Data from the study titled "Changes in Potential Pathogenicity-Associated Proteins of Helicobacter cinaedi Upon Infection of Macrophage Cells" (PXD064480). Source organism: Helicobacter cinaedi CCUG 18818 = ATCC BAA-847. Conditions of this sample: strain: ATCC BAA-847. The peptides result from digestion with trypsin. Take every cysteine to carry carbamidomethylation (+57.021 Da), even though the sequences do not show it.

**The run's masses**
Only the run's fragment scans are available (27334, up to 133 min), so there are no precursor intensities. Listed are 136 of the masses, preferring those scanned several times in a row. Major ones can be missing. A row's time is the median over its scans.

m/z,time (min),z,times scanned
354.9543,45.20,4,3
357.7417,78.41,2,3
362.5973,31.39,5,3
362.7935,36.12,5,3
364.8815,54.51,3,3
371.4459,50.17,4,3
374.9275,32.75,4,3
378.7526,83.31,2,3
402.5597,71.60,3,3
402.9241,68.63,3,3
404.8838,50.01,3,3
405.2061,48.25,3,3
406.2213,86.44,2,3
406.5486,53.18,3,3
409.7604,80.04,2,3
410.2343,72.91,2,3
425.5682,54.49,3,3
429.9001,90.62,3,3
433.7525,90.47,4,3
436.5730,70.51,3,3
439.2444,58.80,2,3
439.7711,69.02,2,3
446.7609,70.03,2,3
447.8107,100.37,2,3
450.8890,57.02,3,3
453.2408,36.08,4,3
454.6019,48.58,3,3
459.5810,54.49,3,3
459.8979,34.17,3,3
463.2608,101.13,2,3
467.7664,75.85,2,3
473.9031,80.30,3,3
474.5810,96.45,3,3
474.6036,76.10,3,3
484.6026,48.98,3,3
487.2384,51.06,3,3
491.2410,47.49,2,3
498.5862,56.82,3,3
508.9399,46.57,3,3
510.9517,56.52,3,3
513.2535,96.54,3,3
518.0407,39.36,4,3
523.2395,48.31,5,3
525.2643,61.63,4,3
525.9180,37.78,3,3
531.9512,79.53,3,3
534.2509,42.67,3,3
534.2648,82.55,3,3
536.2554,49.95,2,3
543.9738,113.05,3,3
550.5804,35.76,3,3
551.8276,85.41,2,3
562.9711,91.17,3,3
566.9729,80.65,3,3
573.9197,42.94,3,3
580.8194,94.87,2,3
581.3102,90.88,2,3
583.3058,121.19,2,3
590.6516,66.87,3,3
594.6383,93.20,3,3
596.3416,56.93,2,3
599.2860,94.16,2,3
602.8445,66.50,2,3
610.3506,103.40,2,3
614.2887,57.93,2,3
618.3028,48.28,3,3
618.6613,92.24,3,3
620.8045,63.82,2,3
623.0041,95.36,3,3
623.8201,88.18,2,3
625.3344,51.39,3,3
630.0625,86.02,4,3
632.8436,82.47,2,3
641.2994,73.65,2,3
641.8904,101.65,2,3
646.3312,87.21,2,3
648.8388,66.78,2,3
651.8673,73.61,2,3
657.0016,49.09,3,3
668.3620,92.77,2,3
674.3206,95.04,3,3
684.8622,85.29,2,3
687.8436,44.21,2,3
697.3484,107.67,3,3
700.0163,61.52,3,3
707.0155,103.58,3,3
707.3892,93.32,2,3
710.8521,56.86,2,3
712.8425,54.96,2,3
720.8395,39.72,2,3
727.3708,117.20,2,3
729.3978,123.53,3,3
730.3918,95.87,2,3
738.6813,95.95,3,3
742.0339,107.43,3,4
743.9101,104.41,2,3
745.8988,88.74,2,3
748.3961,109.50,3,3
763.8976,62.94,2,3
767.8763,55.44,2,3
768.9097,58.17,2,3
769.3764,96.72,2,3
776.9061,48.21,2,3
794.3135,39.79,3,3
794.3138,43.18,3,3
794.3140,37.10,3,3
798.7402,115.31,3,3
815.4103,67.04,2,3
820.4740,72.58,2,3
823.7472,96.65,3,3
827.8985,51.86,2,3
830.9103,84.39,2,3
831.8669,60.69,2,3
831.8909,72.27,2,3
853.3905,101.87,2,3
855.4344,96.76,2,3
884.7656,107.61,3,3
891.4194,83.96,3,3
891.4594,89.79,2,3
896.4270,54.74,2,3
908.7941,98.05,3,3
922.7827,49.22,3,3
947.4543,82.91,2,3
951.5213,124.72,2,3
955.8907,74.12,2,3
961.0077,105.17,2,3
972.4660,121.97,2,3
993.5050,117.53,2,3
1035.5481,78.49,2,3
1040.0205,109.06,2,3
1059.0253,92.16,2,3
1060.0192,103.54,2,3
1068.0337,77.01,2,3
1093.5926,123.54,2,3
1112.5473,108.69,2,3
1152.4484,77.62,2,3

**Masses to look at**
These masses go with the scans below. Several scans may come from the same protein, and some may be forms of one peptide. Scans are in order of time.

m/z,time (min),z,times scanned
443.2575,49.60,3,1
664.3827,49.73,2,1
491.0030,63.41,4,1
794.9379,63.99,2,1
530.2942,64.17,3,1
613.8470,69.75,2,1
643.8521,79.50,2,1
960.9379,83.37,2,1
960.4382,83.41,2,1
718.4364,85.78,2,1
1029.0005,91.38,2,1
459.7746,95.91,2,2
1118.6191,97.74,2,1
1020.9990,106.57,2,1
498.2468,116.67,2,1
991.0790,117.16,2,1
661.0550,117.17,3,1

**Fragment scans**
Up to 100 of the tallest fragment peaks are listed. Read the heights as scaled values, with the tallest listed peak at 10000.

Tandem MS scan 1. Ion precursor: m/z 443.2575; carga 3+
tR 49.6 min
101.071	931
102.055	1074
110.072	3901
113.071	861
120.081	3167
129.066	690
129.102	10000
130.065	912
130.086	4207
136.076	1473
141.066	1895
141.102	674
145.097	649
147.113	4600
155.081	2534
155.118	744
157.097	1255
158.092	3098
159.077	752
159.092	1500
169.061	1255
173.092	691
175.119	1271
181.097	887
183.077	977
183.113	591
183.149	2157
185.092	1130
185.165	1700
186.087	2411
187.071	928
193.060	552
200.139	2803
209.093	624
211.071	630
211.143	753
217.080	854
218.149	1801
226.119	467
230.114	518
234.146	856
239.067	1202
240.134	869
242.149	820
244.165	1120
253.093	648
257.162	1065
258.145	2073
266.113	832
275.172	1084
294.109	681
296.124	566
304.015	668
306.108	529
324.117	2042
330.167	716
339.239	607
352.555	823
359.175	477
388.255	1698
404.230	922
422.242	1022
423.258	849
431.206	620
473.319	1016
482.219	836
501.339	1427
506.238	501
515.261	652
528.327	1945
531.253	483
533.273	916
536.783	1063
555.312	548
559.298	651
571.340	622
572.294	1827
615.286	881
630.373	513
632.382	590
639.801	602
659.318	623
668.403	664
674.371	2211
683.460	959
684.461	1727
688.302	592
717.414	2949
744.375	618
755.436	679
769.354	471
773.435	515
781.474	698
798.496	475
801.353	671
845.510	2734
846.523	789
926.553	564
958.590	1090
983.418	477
Possible sequences:
#1 NASPLKSEILQK (confidence 99%)
From: 3-isopropylmalate dehydrogenase (leuB, A0AAI8MR66)
Labelled peaks:
y1-18 129.102
y1 147.113
y1-17 130.086
a2 158.092
y6 717.414
y7 845.510
b2 186.087
y2-17 258.145
y9(2+) 528.327
y3 388.255
y4 501.339
b2-17 169.061
y8 958.590
y2 275.172
imm(E) 102.055
y2-18 257.162
imm(Q) 101.071
y7(2+) 423.258
y9(3+) 352.555
internal-SEI 330.167
internal-PLK 339.239
internal-PLKSE 555.312

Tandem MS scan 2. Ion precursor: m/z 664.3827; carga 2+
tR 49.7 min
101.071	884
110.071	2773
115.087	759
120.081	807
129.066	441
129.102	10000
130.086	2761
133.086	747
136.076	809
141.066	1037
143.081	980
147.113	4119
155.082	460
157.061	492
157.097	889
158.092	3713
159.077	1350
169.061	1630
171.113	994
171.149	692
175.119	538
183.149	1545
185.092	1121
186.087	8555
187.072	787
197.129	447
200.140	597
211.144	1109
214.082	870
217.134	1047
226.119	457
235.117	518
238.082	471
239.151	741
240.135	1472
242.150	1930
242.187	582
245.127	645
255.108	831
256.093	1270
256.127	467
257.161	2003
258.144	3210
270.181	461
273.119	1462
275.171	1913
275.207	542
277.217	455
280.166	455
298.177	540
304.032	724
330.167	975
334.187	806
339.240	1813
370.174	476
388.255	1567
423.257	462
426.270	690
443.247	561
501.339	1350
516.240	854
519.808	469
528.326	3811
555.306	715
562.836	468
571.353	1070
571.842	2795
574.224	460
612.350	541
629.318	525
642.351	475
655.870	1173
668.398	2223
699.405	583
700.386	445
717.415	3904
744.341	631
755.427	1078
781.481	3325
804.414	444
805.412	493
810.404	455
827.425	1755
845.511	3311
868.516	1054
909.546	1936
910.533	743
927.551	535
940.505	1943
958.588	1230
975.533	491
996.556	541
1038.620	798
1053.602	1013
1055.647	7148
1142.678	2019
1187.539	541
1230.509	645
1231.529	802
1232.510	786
Same neutral mass as scan 1, at another charge and at about the same time. Recurring here: that scan's y2, y3, y4, y6, y7, y7(2+), y8 and y9(2+).
Possible sequences:
#1 NASPLKSEILQK (confidence 99%)
From: 3-isopropylmalate dehydrogenase (leuB, A0AAI8MR66)
Labelled peaks:
y1-18 129.102
b2 186.087
y9 1055.647
y1 147.113
y6 717.415
y9(2+) 528.326
a2 158.092
y7 845.511
y2-17 258.144
y10(2+) 571.842
y1-17 130.086
internal-PLKSEI 668.398
y10 1142.678
y2-18 257.161
b9 940.505
internal-LQ 242.150
y2 275.171
internal-PLK 339.240
b8 827.425
b2-17 169.061
y3 388.255
internal-PL-28 183.149
b3 273.119
internal-AS 159.077
y4 501.339
b3-17 256.093
y8 958.588
prec-17(2+) 655.870
internal-SP 185.092
internal-PL 211.144
internal-AS-18 141.066
b10 1053.602
internal-SEI 330.167
internal-SP-28 157.097
imm(Q) 101.071
b3-18 255.108
y9-17 1038.620
internal-SPLK 426.270
a3 245.127
y6-18 699.405
internal-LK 242.187
internal-SEIL 443.247
internal-SPL 298.177
b4 370.174
y9-17(2+) 519.808
y10-18(2+) 562.836
internal-ASP 256.127
y7(2+) 423.257
internal-SPL-18 280.166
b8-17 810.404
y6-17 700.386

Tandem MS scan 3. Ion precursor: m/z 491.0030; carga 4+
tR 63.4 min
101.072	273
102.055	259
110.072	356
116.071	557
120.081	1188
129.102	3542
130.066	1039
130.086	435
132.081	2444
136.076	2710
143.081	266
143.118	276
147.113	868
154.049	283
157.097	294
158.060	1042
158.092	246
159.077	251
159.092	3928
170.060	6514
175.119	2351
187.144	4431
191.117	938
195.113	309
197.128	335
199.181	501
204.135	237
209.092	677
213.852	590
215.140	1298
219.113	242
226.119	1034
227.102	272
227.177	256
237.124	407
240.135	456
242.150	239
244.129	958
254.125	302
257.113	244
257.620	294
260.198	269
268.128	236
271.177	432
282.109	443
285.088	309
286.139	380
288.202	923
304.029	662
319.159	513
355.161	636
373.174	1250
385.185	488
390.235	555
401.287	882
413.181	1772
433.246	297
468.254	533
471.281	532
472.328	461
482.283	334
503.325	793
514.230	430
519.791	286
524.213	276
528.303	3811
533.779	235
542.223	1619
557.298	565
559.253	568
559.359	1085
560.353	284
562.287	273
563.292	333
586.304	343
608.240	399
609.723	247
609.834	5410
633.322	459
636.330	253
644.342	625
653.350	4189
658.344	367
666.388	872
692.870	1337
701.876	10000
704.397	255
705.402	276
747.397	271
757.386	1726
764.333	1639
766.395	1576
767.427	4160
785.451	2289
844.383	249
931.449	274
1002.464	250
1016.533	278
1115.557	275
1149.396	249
Possible sequences:
#1 WDKEPSYNRPESALLR (confidence 99%)
From: 3-isopropylmalate dehydrogenase (leuB, A0AAI8MR66)
Labelled peaks:
y12(2+) 701.876
y10(2+) 609.834
y11(2+) 653.350
imm(W) 159.092
y9(2+) 528.303
imm(Y) 136.076
y1 175.119
y7 785.451
b3-17 413.181
y13-18(2+) 757.386
b4-17 542.223
y13(2+) 766.395
y12-18(2+) 692.870
internal-DKE 373.174
y5 559.359
internal-DK 244.129
y2 288.202
y3 401.287
internal-EP-18 209.092
internal-DKE-18 355.161
y11-18(2+) 644.342
b4 559.253
y12(3+) 468.254
y8(2+) 471.281
internal-LL-28 199.181
y4 472.328
y2-17 271.177
y9-17(2+) 519.791
internal-EP 227.102
imm(E) 102.055
internal-LL 227.177
internal-SA 159.077
y1-17 158.092

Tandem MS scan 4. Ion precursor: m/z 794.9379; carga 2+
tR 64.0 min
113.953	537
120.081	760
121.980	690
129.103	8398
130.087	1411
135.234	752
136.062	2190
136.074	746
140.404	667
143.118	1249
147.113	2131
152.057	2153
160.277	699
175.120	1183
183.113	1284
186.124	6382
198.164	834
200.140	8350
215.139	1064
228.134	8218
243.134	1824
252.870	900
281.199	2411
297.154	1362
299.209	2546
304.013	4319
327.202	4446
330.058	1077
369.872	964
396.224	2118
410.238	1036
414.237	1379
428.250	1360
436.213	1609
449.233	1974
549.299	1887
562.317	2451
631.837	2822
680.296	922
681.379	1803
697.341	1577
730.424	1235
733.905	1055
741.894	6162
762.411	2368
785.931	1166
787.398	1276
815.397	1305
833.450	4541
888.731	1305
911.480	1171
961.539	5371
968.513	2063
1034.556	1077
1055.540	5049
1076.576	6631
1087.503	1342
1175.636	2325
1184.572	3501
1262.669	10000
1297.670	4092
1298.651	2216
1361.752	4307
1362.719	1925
Possible sequences:
#1 NLVSVDKANVLSSSR (confidence 99%)
From: 3-isopropylmalate dehydrogenase (leuB, A0AAI8MR66)
Labelled peaks:
y12 1262.669
a2 200.140
b2 228.134
y10 1076.576
y9 961.539
y8 833.450
b3 327.202
y13 1361.752
y12(2+) 631.837
a3 299.209
y7 762.411
y11 1175.636
b4-18 396.224
y5 549.299
y13(2+) 681.379
y4 436.213
b4 414.237
y1 175.120
prec-18(2+) 785.931

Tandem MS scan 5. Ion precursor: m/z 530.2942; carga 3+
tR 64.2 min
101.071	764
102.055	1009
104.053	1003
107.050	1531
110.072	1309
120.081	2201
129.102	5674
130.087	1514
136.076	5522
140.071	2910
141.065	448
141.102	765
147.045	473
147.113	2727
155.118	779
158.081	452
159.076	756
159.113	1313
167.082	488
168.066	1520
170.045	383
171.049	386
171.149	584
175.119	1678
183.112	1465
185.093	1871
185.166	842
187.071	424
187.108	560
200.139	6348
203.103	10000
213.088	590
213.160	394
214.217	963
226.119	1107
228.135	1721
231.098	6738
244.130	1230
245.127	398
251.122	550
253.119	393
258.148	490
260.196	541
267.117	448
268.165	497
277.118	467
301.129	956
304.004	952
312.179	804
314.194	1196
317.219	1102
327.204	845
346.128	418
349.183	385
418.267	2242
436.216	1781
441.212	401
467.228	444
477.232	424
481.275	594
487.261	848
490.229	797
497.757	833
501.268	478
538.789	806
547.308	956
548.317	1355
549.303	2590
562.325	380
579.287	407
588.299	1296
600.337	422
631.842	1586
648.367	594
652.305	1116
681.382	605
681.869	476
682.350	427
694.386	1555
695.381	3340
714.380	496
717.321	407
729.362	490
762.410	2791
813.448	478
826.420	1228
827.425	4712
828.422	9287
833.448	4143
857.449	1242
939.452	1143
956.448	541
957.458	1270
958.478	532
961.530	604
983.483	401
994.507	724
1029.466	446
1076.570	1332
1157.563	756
The same neutral mass as scan 4, in a different charge state and at about the same time. The peaks in common include that scan's b3, y1, y4, y5, y7, y8, y10 and y12(2+).
Possible sequences:
#1 NLVSVDKANVLSSSR (confidence 99%)
From: 3-isopropylmalate dehydrogenase (leuB, A0AAI8MR66)
Labelled peaks:
a2 200.139
y8 833.448
y7 762.410
y5 549.303
y4 436.216
b2 228.135
y1 175.119
y12(2+) 631.842
y10 1076.570
b3 327.204
y10(2+) 538.789
y9(2+) 481.275
y6 648.367
y2-17 245.127
y3 349.183

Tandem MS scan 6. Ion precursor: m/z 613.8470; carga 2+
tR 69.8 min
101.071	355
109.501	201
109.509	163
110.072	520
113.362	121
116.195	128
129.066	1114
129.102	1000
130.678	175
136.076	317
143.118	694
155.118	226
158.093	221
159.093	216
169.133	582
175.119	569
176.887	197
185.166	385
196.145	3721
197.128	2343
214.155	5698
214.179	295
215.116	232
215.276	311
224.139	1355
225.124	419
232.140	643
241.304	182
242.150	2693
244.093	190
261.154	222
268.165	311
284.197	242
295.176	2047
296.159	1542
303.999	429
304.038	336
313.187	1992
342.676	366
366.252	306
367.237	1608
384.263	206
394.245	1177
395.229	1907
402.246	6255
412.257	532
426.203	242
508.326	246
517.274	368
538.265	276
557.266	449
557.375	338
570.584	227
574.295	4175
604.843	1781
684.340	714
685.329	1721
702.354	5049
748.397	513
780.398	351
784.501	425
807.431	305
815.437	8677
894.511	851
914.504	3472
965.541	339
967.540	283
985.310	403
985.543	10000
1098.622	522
Possible sequences:
#1 QIAVIQGDGIGR (confidence 99%)
From: 3-isopropylmalate dehydrogenase (leuB, A0AAI8MR66)
Labelled peaks:
y10 985.543
y8 815.437
y4 402.246
a2 214.155
y7 702.354
y6 574.295
y9 914.504
b2 242.150
b3-18 295.176
b3 313.187
b4-17 395.229
prec-18(2+) 604.843
y7-17 685.329
b3-17 296.159
b2-18 224.139
b4-18 394.245
y7-18 684.340
y2 232.140
y1 175.119
b4 412.257
y11 1098.622
y6-17 557.266
b2-17 225.124
y5 517.274
y7-18(2+) 342.676
a1 101.071
b8-18 807.431
y10-18 967.540
internal-IAV 284.197
y2-17 215.116
y1-17 158.093
a4 384.263

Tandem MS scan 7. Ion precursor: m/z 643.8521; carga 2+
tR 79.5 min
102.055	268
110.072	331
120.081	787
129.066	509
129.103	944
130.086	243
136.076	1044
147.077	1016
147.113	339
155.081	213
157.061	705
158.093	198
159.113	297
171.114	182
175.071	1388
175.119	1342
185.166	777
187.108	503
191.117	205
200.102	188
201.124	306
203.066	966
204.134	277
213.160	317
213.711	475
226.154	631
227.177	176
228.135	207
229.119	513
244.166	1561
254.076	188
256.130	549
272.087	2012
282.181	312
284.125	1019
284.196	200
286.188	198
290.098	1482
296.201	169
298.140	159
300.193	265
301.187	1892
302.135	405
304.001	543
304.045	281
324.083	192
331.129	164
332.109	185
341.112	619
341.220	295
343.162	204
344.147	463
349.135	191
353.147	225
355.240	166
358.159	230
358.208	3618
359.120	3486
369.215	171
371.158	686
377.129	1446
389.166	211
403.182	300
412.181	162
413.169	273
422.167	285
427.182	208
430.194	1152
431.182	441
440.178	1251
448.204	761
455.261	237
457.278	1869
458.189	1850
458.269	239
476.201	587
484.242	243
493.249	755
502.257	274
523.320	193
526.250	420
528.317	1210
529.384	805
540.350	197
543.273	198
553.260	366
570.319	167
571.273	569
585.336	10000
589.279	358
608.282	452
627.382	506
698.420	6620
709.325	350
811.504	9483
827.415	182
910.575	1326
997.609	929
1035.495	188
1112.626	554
Possible sequences:
#1 SSDSVLLGAVGGPK (confidence 99%)
From: 3-isopropylmalate dehydrogenase (leuB, A0AAI8MR66)
Labelled peaks:
y7 585.336
y9 811.504
y8 698.420
y4 358.208
b4-18 359.120
b3-18 272.087
y3 301.187
y5 457.278
b5-18 458.189
y2 244.166
b3 290.098
b4 377.129
b2 175.071
y10 910.575
y6 528.317
internal-DSV-18 284.125
a2 147.077
internal-SD 203.066
y1-18 129.103
y11 997.609
internal-VL-28 185.166
a5 448.204
b2-18 157.061
y2-18 226.154
b5 476.201
b6-18 571.273
y12 1112.626
internal-GA 129.066
internal-SV 187.108
internal-DSV 302.135
b6 589.279
y1 147.113
internal-VL 213.160
internal-SVL-18 282.181
internal-SV-28 159.113
internal-LGAV 341.220
internal-SVL 300.193
y1-17 130.086
internal-GP 155.081
internal-SDSV 389.166
internal-GAV 228.135
internal-LLG 284.196
a4 349.135
internal-LG 171.114
internal-LL 227.177

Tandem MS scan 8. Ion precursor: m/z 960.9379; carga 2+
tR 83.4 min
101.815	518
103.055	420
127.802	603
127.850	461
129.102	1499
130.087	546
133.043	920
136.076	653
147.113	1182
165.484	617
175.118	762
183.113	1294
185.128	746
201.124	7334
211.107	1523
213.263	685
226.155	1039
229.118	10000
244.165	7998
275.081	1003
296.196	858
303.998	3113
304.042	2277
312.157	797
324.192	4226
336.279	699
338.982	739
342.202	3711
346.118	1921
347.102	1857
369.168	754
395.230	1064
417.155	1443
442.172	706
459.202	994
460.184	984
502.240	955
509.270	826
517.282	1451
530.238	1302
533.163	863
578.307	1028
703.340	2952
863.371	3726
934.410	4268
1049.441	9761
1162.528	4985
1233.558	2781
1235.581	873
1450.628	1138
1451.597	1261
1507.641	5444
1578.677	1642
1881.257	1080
Possible sequences:
#1 EVLAGGCAIDACGECLPK via the M+1 peak (confidence 99%)
From: 3-isopropylmalate dehydrogenase (leuB, A0AAI8MR66)
Labelled peaks:
b2 229.118
y9 1049.441
y2 244.165
a2 201.124
y14 1507.641
y10 1162.528
y8 934.410
b3-18 324.192
y7 863.371
b3 342.202
y6 703.340
y11 1233.558
internal-AGGC 346.118
internal-DAC 347.102
y15 1578.677
b2-18 211.107
y1-18 129.102
y4 517.282
y1 147.113
y13 1450.628
b4-18 395.230
y2-18 226.155
internal-GGC 275.081
internal-CAID 460.184
imm(C(cam)) 133.043
b6-18 509.270
internal-LA 185.128
y1-17 130.087

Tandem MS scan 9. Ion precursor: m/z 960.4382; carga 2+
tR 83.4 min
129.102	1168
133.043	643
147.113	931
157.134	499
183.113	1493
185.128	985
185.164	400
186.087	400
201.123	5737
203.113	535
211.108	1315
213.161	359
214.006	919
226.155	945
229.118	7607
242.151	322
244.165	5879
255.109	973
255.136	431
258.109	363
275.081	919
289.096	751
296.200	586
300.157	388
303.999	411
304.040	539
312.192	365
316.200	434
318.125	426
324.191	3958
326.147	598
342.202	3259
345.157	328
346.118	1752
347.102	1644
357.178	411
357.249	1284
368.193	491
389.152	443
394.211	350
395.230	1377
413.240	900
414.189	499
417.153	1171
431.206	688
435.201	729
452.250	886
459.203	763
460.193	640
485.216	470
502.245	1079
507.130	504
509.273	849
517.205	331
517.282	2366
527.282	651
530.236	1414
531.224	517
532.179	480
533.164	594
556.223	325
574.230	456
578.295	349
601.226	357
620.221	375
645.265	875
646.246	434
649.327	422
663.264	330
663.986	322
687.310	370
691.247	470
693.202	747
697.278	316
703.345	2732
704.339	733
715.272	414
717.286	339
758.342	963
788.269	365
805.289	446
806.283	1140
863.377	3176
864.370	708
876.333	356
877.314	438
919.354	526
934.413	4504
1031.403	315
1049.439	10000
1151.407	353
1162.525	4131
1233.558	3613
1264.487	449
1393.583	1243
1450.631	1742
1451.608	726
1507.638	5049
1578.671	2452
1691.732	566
Possible sequences:
#1 EVLAGGCAIDACGECLPK (confidence 99%)
From: 3-isopropylmalate dehydrogenase (leuB, A0AAI8MR66)
Labelled peaks:
y9 1049.439
b2 229.118
y2 244.165
a2 201.123
y14 1507.638
y8 934.413
y10 1162.525
b3-18 324.191
y11 1233.558
b3 342.202
y7 863.377
y6 703.345
y15 1578.671
y4 517.282
internal-AGGC 346.118
internal-DAC 347.102
b4-18 395.230
b2-18 211.108
y3 357.249
y12 1393.583
y1-18 129.102
internal-LA 185.128
b8 758.342
y2-18 226.155
y1 147.113
internal-GGC 275.081
b4 413.240
b5-18 452.250
b6-18 509.273
internal-GCA 289.096
b6 527.282
imm(C(cam)) 133.043
internal-CGEC 507.130
internal-LA-28 157.134
internal-VL-28 185.164
internal-AGG 186.087
internal-AID 300.157
b7 687.310
internal-VL 213.161
internal-CAI 345.157
internal-LAG 242.151

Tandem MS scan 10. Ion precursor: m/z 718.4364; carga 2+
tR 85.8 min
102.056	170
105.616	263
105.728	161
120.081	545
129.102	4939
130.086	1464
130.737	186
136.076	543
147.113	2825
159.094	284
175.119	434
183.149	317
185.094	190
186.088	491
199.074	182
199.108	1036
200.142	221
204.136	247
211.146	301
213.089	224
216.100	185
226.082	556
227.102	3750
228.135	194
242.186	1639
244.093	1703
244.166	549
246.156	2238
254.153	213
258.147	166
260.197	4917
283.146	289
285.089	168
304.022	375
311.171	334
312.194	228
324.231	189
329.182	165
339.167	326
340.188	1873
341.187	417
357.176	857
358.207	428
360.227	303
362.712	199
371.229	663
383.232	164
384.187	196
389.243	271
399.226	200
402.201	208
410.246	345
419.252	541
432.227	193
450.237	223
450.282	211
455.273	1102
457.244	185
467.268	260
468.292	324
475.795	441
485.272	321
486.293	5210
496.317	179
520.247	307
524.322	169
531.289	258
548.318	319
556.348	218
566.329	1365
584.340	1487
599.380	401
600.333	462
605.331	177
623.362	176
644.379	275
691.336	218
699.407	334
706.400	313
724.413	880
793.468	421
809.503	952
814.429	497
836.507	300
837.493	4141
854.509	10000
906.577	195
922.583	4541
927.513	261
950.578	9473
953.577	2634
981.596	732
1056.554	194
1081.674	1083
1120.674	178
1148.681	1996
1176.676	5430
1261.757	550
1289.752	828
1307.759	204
Possible sequences:
#1 ANIRPATLLPELK (confidence 99%)
From: 3-isopropylmalate dehydrogenase (leuB, A0AAI8MR66)
Labelled peaks:
b9 950.578
b11 1176.676
y4 486.293
y1-18 129.102
y2 260.197
a9 922.583
b8 837.493
internal-PE 227.102
y1 147.113
a11 1148.681
internal-LPE 340.188
y2-18 242.186
y1-17 130.086
b4 455.273
internal-PE-28 199.108
a8 809.503
b7 724.413
b12 1289.752
y9 981.596
y3-18 371.229
a12 1261.757
b8(2+) 419.252
b2 186.088
b9(2+) 475.795
y5 599.380
b8-18(2+) 410.246
internal-LP-28 183.149
b7-18 706.400
internal-LP 211.146
y3 389.243
b7(2+) 362.712
internal-NI 228.135
internal-LLP 324.231
internal-PATLL 496.317
y10-17 1120.674
b6 623.362
imm(E) 102.056
b10(2+) 524.322
internal-PATL 383.232

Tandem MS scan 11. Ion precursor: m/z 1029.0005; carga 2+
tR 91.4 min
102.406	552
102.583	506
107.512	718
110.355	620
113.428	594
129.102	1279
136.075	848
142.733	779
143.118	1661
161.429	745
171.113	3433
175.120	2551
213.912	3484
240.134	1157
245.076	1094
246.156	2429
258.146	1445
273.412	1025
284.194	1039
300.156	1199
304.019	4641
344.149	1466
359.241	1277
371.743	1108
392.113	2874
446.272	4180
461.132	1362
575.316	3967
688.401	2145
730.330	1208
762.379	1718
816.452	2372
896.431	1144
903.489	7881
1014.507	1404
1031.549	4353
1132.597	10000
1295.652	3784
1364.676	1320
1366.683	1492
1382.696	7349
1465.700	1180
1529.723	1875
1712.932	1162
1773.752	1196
Possible sequences:
#1 VAIDEM[+15.9949]SYTQSQIESIAR (confidence 99%)
From: 3-isopropylmalate dehydrogenase (leuB, A0AAI8MR66)
Labelled peaks:
y10 1132.597
y8 903.489
y12 1382.696
y9 1031.549
y4 446.272
y5 575.316
y11 1295.652
b2 171.113
internal-DEM[+15.9949] 392.113
y1 175.120
y2 246.156
y7 816.452
y6 688.401
y13 1529.723
a2 143.118
y12-18 1364.676
y3 359.241
internal-AID 300.156
internal-DE 245.076
b3 284.194
imm(Y) 136.075

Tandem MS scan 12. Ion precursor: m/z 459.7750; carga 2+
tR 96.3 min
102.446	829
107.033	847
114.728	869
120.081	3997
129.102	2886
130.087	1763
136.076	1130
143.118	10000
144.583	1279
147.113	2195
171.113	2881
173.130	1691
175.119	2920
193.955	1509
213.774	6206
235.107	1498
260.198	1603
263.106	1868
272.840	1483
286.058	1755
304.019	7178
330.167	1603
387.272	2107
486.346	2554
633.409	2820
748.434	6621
Possible sequences:
#1 GIDFVIVR (confidence 99%)
From: 3-isopropylmalate dehydrogenase (leuB, A0AAI8MR66)
Labelled peaks:
a2 143.118
y6 748.434
imm(F) 120.081
y1 175.119
b2 171.113
y5 633.409
y4 486.346
y3 387.272

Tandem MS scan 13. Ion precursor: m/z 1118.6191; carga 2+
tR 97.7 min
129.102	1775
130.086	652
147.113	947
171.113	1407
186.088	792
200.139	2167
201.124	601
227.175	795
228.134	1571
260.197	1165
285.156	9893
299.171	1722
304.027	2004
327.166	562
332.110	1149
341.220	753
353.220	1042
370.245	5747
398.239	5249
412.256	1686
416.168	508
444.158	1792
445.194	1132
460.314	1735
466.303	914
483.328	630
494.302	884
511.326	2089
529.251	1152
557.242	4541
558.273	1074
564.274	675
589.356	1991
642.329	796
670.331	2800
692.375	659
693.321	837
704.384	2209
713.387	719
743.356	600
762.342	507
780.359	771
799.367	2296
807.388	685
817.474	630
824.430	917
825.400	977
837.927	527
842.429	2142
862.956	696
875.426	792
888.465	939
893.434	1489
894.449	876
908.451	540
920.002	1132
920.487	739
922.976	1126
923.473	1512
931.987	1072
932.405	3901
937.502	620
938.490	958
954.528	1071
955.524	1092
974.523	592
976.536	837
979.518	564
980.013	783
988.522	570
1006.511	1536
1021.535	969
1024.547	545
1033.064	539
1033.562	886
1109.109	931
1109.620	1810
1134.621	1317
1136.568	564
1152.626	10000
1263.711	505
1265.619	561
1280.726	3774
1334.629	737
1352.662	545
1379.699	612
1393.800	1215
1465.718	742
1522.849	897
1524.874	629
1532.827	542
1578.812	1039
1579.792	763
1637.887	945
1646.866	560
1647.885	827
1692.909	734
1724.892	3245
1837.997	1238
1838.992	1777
Possible sequences: none found

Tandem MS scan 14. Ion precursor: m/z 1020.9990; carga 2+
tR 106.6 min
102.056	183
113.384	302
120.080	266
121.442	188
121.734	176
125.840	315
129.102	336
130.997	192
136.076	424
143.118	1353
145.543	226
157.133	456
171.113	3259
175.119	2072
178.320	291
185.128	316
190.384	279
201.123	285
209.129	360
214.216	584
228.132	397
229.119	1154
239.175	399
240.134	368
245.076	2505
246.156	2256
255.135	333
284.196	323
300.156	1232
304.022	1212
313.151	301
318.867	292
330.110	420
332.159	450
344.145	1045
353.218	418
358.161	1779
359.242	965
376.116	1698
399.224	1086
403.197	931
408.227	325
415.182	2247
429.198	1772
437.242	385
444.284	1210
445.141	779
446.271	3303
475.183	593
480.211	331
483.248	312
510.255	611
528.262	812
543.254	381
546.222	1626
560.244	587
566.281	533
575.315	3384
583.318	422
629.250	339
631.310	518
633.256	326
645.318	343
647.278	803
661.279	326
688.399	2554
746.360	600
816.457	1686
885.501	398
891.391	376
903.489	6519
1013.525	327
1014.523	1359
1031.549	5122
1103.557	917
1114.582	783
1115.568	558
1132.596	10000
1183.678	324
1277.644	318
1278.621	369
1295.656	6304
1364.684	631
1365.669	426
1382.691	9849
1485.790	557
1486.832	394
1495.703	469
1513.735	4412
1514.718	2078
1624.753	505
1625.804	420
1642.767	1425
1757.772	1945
Compared with scan 11, this peptide measures about 16.00 Da lighter. The peaks in common include that scan's y5, y6, y7, y8, y9, y10, y11 and y12. Shifted by that mass: that scan's y13 to 1513.735.
Possible sequences:
#1 VAIDEMSYTQSQIESIAR (confidence 99%)
From: 3-isopropylmalate dehydrogenase (leuB, A0AAI8MR66)
Labelled peaks:
y10 1132.596
y12 1382.691
y8 903.489
y11 1295.656
y9 1031.549
y13 1513.735
y5 575.315
y4 446.271
b2 171.113
y6 688.399
internal-DE 245.076
y2 246.156
y1 175.119
internal-IDE 358.161
internal-AIDE 429.198
internal-DEM 376.116
y7 816.457
y14 1642.767
y9-17 1014.523
a2 143.118
internal-AID 300.156
internal-ID 229.119
b4 399.224
y3 359.242
b5 528.262
y10-18 1114.582
y12-18 1364.684
b5-18 510.255
y10-17 1115.568
y14-18 1624.753
internal-AI-28 157.133
y12-17 1365.669
imm(Y) 136.076
b8-18 891.391
y11-17 1278.621
internal-SYTQ 480.211
b3 284.196
y11-18 1277.644
internal-AI 185.128
internal-SI 201.123
imm(E) 102.056

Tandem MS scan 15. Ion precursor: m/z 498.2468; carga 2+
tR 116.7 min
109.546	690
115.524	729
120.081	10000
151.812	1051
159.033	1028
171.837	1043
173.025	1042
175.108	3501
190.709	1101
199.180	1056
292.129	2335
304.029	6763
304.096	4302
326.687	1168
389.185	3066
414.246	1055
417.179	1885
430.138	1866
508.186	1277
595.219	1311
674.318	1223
Possible sequences:
#1 MGDIISGFVG (confidence 90%)
From: 3-isopropylmalate dehydrogenase (leuB, A0AAI8MR66)
Labelled peaks:
imm(F) 120.081
b3 304.096
y2 175.108
a4 389.185
internal-SGF 292.129
b4 417.179
b7 674.318

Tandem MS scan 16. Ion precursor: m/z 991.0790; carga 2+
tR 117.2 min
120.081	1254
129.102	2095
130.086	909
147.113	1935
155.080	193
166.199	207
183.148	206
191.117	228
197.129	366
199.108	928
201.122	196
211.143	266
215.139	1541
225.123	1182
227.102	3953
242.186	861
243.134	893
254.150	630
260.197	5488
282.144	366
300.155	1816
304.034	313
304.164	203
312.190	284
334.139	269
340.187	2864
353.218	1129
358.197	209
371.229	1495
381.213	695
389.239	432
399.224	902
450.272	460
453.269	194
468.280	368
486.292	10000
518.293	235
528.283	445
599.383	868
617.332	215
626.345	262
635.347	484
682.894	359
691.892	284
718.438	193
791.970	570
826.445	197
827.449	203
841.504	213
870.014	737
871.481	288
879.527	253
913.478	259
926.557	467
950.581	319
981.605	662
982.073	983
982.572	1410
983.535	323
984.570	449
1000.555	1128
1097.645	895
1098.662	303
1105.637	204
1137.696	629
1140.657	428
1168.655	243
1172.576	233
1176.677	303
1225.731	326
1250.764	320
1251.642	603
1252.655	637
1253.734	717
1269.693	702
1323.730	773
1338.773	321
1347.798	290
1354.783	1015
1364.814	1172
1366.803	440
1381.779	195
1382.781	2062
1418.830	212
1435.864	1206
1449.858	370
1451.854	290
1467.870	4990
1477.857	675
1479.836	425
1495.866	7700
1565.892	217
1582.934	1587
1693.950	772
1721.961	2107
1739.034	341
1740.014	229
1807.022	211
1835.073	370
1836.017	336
Compared with scan 10, the neutral mass is about 545.29 Da heavier. The peaks in common include scan 10's y1, y2, y3, y4, y5 and y9. Shifted by that mass, divided by the ion's charge: scan 10's b4 to 1000.555 (b9 here), b6 to 1168.655 (b11 here), b7 to 1269.693 (b12 here), b7(2+) to 635.347 (b12(2+) here), b8 to 1382.781 (b13 here).
Possible sequences:
#1 ELGVFANIRPATLLPELK (confidence 99%)
From: 3-isopropylmalate dehydrogenase (leuB, A0AAI8MR66)
Labelled peaks:
y4 486.292
b14 1495.866
y2 260.197
a14 1467.870
internal-PE 227.102
internal-LPE 340.187
b16 1721.961
y1-18 129.102
b13 1382.781
y1 147.113
b3 300.155
y14 1582.934
a2 215.139
y3-18 371.229
prec-17(2+) 982.572
imm(F) 120.081
y13 1435.864
b2-18 225.123
y12 1364.814
b9 1000.555
a13 1354.783
prec-18(2+) 982.073
internal-PE-28 199.108
y1-17 130.086
b4 399.224
b2 243.134
y5 599.383
y2-18 242.186
y16(2+) 870.014
b12 1269.693
b4-18 381.213
b14-18 1477.857
y9 981.605
b12-17 1252.655
y10 1137.696
y14(2+) 791.970
b12(2+) 635.347
y17(2+) 926.557
b5-18 528.283
y3 389.239
a11 1140.657
y4-18 468.280
b3-18 282.144
b13-18(2+) 682.894
y16 1739.034
b9-17 983.535
y12-17 1347.798
b13(2+) 691.892
internal-LP 211.143
b12-18(2+) 626.345
b11 1168.655
y14-17 1565.892
b6 617.332
y15(2+) 841.504
y13-17 1418.830
internal-LP-28 183.148
internal-GVF 304.164
b8-18 isotope 827.449
b8-18 826.445
internal-LLPE 453.269
y13(2+) 718.438

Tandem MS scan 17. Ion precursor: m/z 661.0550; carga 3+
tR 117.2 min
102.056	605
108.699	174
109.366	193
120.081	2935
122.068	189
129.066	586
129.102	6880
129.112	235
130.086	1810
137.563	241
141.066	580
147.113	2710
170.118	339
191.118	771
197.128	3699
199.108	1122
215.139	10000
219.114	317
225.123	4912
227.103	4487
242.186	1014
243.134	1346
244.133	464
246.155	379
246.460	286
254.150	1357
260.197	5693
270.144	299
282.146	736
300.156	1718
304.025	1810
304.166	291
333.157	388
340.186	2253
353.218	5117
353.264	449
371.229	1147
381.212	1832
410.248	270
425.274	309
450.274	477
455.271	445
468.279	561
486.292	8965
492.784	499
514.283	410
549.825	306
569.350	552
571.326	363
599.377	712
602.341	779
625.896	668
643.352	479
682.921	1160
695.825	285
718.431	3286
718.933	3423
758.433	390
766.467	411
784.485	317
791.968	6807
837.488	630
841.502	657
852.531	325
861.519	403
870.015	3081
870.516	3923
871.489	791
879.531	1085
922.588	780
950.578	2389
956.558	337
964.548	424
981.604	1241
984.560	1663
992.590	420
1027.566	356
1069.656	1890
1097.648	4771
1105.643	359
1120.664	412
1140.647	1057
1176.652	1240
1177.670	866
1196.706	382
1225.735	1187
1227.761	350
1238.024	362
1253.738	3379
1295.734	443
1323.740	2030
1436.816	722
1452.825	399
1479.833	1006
The same neutral mass as scan 16, at another charge and at about the same time. The peaks in common include that scan's y2, y4, y5, y9, y13(2+), y14(2+), y15(2+) and y16(2+).
Possible sequences:
#1 ELGVFANIRPATLLPELK (confidence 99%)
From: 3-isopropylmalate dehydrogenase (leuB, A0AAI8MR66)
Labelled peaks:
a2 215.139
y4 486.292
y1-18 129.102
y14(2+) 791.968
y2 260.197
b2-18 225.123
internal-PE 227.103
y16(2+) isotope 870.516
y13(2+) isotope 718.933
y13(2+) 718.431
y16(2+) 870.015
imm(F) 120.081
y1 147.113
internal-LPE 340.186
b4-18 381.212
y1-17 130.086
b3 300.156
b2 243.134
y9 981.604
y12(2+) 682.921
y3-18 371.229
internal-PE-28 199.108
y2-18 242.186
internal-FA-28 191.118
b3-18 282.146
y5 599.377
y11(2+) 625.896
y15(2+) 841.502
a1 102.056
y4-18 468.279
y10(2+) 569.350
internal-ANIR 455.271
y10-17 1120.664
internal-FAN 333.157
internal-FA 219.114
internal-TLLP 425.274
internal-PAT 270.144
internal-GVF 304.166

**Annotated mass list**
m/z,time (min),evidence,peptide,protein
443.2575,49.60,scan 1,NASPLKSEILQK,leuB
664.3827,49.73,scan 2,NASPLKSEILQK,leuB
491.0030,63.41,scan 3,WDKEPSYNRPESALLR,leuB
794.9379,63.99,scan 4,NLVSVDKANVLSSSR,leuB
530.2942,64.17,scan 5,NLVSVDKANVLSSSR,leuB
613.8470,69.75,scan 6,QIAVIQGDGIGR,leuB
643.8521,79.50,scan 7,SSDSVLLGAVGGPK,leuB
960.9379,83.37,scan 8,EVLAGGCAIDACGECLPK via the M+1 peak,leuB
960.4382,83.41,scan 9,EVLAGGCAIDACGECLPK,leuB
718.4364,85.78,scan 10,ANIRPATLLPELK,leuB
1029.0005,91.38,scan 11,VAIDEM[+15.9949]SYTQSQIESIAR,leuB
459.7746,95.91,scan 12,GIDFVIVR,leuB
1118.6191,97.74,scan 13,unknown,-
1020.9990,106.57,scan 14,VAIDEMSYTQSQIESIAR,leuB
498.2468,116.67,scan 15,MGDIISGFVG,leuB
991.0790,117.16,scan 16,ELGVFANIRPATLLPELK,leuB
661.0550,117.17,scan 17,ELGVFANIRPATLLPELK,leuB

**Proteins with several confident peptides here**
- Scans 1, 2, 3, 4, 5, 6, 7, 8, 9, 10, 11, 12, 14, 15, 16 and 17: 11 peptides of 3-isopropylmalate dehydrogenase (leuB, A0AAI8MR66). These scans cover residues 4-15, 40-57, 65-94, 98-135, 156-173, 185-199 and 348-357 of its 357 residues.